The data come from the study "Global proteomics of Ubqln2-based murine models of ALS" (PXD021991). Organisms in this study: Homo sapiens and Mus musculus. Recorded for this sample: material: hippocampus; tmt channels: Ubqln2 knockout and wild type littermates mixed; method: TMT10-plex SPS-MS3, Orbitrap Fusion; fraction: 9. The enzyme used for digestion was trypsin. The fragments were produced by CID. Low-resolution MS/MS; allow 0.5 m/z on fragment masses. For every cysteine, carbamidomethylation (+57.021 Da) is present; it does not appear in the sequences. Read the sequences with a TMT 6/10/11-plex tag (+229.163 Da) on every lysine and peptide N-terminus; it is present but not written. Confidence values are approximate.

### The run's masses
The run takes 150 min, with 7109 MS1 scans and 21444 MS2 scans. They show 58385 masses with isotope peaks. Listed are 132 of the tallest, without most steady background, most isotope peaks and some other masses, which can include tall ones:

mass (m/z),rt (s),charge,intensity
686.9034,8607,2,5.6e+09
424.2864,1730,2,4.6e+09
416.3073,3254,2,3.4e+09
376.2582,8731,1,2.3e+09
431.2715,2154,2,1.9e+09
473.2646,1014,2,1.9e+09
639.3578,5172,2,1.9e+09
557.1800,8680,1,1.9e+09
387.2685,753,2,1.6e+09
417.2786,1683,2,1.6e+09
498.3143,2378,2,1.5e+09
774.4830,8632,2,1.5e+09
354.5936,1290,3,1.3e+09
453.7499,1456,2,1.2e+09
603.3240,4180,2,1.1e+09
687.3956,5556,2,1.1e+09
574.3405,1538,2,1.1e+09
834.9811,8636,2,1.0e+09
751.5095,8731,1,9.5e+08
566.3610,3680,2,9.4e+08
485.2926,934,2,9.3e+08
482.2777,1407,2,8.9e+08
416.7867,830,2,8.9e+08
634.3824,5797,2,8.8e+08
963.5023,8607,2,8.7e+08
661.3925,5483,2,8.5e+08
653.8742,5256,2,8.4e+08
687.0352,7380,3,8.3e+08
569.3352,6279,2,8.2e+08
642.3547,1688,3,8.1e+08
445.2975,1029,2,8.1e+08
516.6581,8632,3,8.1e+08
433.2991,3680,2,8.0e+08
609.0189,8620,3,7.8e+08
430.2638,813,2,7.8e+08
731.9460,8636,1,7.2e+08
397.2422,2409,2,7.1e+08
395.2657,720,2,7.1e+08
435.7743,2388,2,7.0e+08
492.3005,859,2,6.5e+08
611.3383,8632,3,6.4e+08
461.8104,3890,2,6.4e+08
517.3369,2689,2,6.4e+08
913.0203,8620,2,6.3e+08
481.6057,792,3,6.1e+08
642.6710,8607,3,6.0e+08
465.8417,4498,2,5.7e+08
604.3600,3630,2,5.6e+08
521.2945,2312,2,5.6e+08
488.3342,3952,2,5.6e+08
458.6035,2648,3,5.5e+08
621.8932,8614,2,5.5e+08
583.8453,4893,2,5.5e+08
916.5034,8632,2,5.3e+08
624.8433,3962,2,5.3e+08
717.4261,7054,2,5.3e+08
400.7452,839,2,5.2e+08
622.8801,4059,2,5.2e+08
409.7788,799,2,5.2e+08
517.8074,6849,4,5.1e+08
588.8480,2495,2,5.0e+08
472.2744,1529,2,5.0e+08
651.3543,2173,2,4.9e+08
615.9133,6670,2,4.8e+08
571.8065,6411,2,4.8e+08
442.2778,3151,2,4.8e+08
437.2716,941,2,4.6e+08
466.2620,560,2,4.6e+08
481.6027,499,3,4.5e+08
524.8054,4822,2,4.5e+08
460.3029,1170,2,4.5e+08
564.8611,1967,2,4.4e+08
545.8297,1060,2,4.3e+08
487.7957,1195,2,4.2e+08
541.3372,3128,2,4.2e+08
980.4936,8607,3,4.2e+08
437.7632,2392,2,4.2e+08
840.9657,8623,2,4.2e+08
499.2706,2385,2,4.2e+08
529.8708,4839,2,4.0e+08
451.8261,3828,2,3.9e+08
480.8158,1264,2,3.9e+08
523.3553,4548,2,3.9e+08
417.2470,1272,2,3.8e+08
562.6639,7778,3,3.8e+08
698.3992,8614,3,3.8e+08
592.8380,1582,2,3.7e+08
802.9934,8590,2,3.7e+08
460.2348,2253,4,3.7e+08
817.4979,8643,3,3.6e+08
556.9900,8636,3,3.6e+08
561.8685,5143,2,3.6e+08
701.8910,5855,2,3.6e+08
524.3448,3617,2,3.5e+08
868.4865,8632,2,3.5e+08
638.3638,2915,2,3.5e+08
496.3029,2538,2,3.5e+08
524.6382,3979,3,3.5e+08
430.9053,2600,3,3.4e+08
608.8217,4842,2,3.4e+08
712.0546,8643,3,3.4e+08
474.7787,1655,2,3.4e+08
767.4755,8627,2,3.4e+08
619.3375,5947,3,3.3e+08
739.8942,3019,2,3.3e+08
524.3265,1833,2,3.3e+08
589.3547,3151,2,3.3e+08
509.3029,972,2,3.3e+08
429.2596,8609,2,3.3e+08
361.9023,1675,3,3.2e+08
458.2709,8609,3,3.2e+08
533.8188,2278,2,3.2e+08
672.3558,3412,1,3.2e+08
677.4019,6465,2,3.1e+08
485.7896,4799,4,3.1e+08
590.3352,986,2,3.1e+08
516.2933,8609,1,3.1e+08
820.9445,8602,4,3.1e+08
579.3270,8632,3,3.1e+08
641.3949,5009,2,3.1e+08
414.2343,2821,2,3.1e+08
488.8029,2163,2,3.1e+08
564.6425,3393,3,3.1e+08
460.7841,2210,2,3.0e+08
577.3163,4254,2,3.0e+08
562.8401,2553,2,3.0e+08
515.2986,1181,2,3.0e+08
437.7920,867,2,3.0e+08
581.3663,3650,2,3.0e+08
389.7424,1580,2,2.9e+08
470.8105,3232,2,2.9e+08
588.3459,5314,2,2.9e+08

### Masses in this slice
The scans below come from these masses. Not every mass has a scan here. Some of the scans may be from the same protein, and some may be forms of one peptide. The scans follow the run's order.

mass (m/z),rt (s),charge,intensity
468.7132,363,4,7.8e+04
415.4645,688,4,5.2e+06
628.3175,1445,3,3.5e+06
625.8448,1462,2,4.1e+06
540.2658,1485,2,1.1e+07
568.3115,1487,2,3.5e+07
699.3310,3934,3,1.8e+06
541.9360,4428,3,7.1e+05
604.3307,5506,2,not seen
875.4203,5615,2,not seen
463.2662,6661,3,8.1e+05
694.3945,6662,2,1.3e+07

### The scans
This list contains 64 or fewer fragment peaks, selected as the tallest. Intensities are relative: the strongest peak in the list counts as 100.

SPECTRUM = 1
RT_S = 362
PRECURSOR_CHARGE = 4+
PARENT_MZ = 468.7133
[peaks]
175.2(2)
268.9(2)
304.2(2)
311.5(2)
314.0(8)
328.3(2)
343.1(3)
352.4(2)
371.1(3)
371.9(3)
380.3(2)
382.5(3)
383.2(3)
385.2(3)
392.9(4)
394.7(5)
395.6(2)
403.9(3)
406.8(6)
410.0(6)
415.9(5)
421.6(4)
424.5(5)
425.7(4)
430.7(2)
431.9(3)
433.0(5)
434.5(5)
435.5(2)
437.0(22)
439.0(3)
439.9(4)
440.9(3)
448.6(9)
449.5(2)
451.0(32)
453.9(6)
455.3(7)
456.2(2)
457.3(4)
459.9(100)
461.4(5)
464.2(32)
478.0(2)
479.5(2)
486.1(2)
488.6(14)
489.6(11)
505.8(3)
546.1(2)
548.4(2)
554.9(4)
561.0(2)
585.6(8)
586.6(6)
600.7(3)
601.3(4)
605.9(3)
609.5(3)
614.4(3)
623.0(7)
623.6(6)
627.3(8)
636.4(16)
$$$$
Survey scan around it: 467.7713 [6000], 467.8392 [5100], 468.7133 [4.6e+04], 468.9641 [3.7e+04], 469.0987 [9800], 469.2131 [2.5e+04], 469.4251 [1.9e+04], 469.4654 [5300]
Peptide candidates:
- ENQTGHPDHCYER | confident
Explained peaks: 175.2 (y1), 304.2 (y2), 585.6 (y9++), 636.4 (y10++), 601.3 (b3), 448.6 (b6++), 488.6 (y7++ or b7-H2O++), 464.2 (prec-H2O++++)

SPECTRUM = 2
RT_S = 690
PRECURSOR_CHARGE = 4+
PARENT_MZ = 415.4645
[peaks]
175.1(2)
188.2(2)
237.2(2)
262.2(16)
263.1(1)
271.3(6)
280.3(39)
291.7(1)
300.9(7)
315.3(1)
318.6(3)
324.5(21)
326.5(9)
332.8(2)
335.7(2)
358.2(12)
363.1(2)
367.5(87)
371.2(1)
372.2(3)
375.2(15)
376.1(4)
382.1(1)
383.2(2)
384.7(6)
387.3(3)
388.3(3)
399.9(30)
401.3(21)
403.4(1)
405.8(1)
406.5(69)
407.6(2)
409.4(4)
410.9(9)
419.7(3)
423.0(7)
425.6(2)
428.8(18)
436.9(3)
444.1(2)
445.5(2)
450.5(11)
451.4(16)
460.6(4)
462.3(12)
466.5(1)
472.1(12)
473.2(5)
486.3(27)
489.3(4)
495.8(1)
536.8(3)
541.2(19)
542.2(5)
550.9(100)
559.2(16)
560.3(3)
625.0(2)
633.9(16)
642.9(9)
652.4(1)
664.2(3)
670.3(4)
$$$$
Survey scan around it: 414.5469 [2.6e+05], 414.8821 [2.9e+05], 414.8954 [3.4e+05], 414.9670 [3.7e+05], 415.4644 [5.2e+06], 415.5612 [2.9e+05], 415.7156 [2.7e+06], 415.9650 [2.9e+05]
Peptide candidates:
- HCHHVAEPSLSR | confident
Explained peaks: 262.2 (y2), 375.2 (y3), 462.3 (y4), 559.2 (y5), 280.3 (y5++), 664.2 (b3), 401.3 (b4++), 486.3 (b6++), 550.9 (b7++), 399.9 (b8+++), 642.9 (b9++), 358.2 (y3-NH3), 541.2 (y5-H2O), 633.9 (b9-H2O++), 367.5 (b7+++ or b1), 376.1 (y3 isotope), 542.2 (y5-H2O isotope), 560.3 (y5 isotope)

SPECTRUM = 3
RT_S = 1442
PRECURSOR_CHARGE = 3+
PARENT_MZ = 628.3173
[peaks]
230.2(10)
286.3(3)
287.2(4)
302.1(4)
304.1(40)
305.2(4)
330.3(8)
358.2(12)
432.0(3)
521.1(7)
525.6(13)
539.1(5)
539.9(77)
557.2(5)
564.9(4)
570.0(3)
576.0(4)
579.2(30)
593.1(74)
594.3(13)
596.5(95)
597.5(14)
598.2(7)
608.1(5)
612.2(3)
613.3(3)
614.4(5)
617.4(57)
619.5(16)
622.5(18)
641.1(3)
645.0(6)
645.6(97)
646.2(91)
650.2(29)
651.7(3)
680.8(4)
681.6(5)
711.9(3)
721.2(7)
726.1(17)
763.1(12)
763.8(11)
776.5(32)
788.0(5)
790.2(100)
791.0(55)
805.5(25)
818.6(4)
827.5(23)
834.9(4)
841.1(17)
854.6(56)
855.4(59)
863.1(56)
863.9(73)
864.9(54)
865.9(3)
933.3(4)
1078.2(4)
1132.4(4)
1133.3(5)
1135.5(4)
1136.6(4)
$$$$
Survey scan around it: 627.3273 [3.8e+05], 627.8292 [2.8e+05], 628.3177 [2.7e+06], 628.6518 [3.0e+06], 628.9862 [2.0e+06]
Peptide candidates:
- QYEAKPDCEER | confident
Explained peaks: 304.1 (y2), 593.1 (y4), 617.4 (y8++), 763.1 (y10++), 358.2 (b1), 521.1 (b2), 650.2 (b3), 721.2 (b4), 539.9 (b5++), 645.6 (b7++), 726.1 (b8++), 790.2 (b9++), 854.6 (b10++), 287.2 (y2-NH3), 579.2 (b6-H2O++), 330.3 (a1), 622.5 (prec-H2O+++), 594.3 (y4 isotope)

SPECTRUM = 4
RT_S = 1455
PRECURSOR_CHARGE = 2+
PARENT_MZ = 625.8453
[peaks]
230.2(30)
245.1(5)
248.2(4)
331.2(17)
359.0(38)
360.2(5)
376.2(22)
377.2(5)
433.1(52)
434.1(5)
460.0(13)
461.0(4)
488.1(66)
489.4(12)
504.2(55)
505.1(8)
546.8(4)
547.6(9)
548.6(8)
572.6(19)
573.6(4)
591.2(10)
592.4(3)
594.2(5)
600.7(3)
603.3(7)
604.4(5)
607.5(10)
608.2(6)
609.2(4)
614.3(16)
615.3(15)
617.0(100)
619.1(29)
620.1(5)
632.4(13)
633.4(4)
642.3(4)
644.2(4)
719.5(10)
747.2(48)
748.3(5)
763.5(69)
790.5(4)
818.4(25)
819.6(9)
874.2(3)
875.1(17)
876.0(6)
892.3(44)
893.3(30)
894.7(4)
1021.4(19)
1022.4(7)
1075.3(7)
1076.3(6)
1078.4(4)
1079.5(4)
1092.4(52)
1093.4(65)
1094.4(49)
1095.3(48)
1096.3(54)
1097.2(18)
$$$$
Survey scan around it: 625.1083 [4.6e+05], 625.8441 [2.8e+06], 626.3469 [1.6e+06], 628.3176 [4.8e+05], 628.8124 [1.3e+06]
Peptide candidates:
- EEMQAGK | confident
Explained peaks: 376.2 (y1), 433.1 (y2), 504.2 (y3), 632.4 (y4), 763.5 (y5), 892.3 (y6), 359.0 (b1), 488.1 (b2), 619.1 (b3), 747.2 (b4), 818.4 (b5), 331.2 (a1), 460.0 (a2), 591.2 (a3), 617.0 (prec-H2O++), 360.2 (b1 isotope), 377.2 (y1 isotope), 434.1 (y2 isotope), 505.1 (y3 isotope), 620.1 (b3 isotope), 633.4 (y4 isotope), 748.3 (b4 isotope), 893.3 (y6 isotope)

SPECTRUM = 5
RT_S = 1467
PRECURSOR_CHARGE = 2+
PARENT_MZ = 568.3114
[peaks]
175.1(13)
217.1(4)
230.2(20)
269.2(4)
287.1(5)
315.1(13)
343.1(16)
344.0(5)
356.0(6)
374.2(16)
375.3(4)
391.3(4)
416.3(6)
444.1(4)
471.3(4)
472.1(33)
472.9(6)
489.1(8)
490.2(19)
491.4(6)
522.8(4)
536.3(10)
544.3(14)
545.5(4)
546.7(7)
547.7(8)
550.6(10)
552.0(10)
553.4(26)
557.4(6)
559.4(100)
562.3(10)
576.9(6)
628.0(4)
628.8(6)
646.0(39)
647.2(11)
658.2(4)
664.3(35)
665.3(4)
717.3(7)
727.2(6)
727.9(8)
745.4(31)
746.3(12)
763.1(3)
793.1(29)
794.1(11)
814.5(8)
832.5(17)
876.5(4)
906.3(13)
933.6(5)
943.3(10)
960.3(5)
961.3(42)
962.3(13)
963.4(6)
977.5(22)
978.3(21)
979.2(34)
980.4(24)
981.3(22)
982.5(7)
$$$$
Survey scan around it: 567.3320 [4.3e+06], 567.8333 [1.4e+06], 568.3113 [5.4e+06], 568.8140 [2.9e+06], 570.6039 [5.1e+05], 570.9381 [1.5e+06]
Peptide candidates:
- LESSVSER | confident
Explained peaks: 175.1 (y1), 391.3 (y3), 490.2 (y4), 664.3 (y6), 793.1 (y7), 343.1 (b1), 472.1 (b2), 646.0 (b4), 745.4 (b5), 832.5 (b6), 961.3 (b7), 287.1 (y2-NH3), 374.2 (y3-NH3), 814.5 (b6-H2O), 943.3 (b7-H2O), 315.1 (a1), 375.3 (y3-NH3 isotope), 491.4 (y4 isotope), 647.2 (b4 isotope), 665.3 (y6 isotope), 746.3 (b5 isotope), 794.1 (y7 isotope), 962.3 (b7 isotope)

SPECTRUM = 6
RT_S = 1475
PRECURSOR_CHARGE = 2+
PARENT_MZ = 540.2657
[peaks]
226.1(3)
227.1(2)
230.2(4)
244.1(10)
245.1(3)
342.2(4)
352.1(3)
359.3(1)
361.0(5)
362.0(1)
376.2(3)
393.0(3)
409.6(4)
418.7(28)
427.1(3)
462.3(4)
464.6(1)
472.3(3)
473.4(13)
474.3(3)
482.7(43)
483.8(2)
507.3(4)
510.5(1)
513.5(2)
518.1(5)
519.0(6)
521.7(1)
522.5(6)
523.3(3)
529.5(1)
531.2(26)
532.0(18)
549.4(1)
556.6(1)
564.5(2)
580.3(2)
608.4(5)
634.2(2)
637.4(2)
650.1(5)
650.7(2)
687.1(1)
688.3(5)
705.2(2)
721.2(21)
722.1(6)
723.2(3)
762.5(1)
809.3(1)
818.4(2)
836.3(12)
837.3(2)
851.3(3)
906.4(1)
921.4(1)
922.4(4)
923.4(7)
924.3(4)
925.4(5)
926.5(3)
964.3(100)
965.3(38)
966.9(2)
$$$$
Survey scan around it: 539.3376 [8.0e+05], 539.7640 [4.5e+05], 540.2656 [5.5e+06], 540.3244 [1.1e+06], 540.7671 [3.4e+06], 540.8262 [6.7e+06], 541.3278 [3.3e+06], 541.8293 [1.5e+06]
Peptide candidates:
- MTSTADQP | confident
Explained peaks: 244.1 (y2), 361.0 (b1), 462.3 (b2), 650.1 (b4), 721.2 (b5), 836.3 (b6), 964.3 (b7), 226.1 (y2-H2O), 342.2 (y3-NH3), 362.0 (b1 isotope), 722.1 (b5 isotope), 837.3 (b6 isotope), 965.3 (b7 isotope)

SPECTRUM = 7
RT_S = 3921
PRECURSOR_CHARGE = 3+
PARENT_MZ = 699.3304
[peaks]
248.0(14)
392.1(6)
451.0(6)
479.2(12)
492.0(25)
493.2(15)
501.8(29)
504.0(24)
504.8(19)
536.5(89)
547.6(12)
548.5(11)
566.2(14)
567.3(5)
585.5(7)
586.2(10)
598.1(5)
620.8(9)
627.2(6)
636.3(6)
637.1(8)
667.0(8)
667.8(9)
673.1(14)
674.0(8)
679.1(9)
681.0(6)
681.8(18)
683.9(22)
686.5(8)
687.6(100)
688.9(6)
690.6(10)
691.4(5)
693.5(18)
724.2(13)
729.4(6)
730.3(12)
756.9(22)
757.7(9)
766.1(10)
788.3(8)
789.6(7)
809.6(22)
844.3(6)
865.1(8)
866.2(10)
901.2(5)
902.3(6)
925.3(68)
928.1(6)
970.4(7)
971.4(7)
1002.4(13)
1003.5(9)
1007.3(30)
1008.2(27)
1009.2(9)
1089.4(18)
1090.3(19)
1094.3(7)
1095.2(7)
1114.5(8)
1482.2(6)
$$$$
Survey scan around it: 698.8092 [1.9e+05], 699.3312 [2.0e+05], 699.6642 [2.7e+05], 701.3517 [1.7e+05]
Peptide candidates:
- DLTGGDLTSPDASASSCGR | confident
Explained peaks: 392.1 (y3), 479.2 (y4), 566.2 (y5), 637.1 (y6), 724.2 (y7), 1007.3 (y10), 504.0 (y10++), 1094.3 (y11), 547.6 (y11++), 598.1 (y12++), 788.3 (b6), 901.2 (b7), 1002.4 (b8), 501.8 (b8++), 1089.4 (b9), 730.3 (b13++), 766.1 (b14++), 809.6 (b15++), 536.5 (b9-H2O++), 756.9 (b14-H2O++), 693.5 (prec-H2O+++), 567.3 (y5 isotope), 1003.5 (b8 isotope)

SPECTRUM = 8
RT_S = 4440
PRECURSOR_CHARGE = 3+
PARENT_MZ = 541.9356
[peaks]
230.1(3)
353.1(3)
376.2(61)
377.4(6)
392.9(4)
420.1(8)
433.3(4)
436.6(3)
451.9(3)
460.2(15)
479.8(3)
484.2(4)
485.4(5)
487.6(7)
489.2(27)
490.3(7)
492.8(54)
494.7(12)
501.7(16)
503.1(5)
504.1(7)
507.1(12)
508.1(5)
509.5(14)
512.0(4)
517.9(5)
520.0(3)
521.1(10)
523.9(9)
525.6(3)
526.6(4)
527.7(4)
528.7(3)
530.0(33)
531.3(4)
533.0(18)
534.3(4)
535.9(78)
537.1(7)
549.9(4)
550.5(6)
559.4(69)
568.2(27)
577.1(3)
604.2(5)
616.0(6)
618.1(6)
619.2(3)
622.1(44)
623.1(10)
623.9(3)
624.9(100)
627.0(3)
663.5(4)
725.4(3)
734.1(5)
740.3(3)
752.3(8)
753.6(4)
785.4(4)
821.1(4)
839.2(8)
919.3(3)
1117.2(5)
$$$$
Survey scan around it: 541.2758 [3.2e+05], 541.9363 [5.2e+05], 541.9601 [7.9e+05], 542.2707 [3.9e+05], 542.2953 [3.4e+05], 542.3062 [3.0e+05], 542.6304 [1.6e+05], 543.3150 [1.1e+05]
Peptide candidates:
- SFCQSYDMK | confident
Explained peaks: 376.2 (y1), 507.1 (y2), 622.1 (y3), 785.4 (y4), 436.6 (y5++), 752.3 (b4), 839.2 (b5), 420.1 (b5++), 501.7 (b6++), 1117.2 (b7), 559.4 (b7++), 624.9 (b8++), 489.2 (y2-H2O), 604.2 (y3-H2O), 492.8 (b6-H2O++), 535.9 (prec-H2O+++), 490.3 (y2-H2O isotope), 508.1 (y2 isotope), 623.1 (y3 isotope)

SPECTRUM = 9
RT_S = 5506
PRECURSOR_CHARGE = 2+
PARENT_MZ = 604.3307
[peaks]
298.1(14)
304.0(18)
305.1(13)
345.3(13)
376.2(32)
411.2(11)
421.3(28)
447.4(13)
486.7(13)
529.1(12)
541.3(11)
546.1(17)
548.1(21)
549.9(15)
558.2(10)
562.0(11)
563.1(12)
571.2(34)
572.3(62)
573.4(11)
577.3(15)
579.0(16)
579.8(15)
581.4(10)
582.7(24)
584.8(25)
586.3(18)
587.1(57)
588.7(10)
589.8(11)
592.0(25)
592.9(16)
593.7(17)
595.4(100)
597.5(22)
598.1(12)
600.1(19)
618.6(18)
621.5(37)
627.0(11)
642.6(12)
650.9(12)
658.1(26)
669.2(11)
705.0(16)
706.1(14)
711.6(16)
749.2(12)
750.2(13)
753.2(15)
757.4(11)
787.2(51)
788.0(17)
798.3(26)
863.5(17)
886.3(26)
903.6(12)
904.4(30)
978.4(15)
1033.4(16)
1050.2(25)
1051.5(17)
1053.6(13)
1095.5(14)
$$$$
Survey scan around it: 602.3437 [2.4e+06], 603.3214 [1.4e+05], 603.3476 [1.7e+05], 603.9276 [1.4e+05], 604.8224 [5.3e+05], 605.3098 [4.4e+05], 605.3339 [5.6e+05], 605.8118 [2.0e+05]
Peptide candidates:
- DLEAEVFR | confident
Explained peaks: 421.3 (y3), 621.5 (y5), 750.2 (y6), 863.5 (y7), 345.3 (b1), 587.1 (b3), 658.1 (b4), 787.2 (b5), 886.3 (b6), 1033.4 (b7), 304.0 (y2-H2O), 595.4 (prec-H2O++)

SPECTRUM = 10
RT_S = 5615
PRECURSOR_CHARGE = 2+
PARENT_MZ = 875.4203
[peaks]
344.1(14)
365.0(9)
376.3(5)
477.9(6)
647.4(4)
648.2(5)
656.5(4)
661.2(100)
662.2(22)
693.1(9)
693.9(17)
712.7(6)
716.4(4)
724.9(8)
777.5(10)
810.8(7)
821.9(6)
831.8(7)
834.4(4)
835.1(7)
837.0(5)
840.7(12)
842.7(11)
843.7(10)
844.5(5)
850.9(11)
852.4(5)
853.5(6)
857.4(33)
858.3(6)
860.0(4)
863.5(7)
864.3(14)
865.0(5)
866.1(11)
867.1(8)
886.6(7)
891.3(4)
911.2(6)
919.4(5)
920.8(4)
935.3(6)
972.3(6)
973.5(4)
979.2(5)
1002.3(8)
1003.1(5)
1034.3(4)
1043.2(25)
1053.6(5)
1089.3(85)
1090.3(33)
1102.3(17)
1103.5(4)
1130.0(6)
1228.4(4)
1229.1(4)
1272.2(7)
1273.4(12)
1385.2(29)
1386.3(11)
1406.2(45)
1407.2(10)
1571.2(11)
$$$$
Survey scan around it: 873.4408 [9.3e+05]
Peptide candidates:
- NPGYPQSEGLLGEC | confident
Explained peaks: 365.0 (y3), 477.9 (y4), 648.2 (y6), 777.5 (y7), 864.3 (y8), 1089.3 (y10), 1406.2 (y13), 344.1 (b1), 661.2 (b4), 1102.3 (b8), 866.1 (prec-H2O++), 662.2 (b4 isotope), 1090.3 (y10 isotope), 1407.2 (y13 isotope)

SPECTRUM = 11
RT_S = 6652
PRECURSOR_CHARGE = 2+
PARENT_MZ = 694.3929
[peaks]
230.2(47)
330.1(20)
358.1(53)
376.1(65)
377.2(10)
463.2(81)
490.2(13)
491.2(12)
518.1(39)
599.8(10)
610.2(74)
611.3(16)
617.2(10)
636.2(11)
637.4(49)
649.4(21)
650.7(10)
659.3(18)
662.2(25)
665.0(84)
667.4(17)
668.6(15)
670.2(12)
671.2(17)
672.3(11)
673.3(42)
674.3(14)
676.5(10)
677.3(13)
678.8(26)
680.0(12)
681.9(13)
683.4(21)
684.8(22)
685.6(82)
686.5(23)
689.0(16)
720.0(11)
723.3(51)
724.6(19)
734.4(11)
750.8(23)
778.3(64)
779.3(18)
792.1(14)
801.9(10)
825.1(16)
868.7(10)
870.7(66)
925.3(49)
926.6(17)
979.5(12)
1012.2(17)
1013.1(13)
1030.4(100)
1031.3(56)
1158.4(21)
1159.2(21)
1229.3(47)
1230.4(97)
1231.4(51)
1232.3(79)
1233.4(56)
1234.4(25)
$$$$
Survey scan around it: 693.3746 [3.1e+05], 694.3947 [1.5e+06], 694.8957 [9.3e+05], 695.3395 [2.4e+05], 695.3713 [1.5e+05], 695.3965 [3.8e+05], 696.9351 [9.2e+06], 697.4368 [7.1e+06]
Peptide candidates:
- QCFLFSK | confident
Explained peaks: 376.1 (y1), 463.2 (y2), 610.2 (y3), 723.3 (y4), 1030.4 (y6), 358.1 (b1), 518.1 (b2), 778.3 (b4), 925.3 (b5), 330.1 (a1), 490.2 (a2), 685.6 (prec-H2O++), 377.2 (y1 isotope), 611.3 (y3 isotope), 779.3 (b4 isotope), 1031.3 (y6 isotope)

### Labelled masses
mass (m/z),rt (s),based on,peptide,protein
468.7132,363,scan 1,ENQTGHPDHCYER,Tdrd3
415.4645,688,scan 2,HCHHVAEPSLSR,Fbxl15
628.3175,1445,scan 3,QYEAKPDCEER,Rasgrf1
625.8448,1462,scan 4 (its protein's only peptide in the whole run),EEMQAGK,Cnot4 (rests on one peptide)
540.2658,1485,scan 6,MTSTADQP,Ppp1r9a
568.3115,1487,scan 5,LESSVSER,Ppp1r9a
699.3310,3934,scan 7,DLTGGDLTSPDASASSCGR,Ppp1r9a
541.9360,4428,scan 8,SFCQSYDMK,Mon2
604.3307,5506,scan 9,DLEAEVFR,Ppp1r9a
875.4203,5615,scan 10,NPGYPQSEGLLGEC,Sh3gl1
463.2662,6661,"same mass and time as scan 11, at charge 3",QCFLFSK,Rasgrf1
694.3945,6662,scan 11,QCFLFSK,Rasgrf1

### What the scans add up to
- Scans 3 and 11: 2 peptides of Ras-specific guanine nucleotide-releasing factor 1 (Rasgrf1, P27671). These scans cover residues 366-376 and 495-501 of its 1262 residues.
- Scans 5, 6, 7 and 9: 4 peptides of Neurabin-1 (Ppp1r9a, H3BJD6). These scans cover residues 116-123, 364-382, 813-820 and 1285-1292 of its 1292 residues.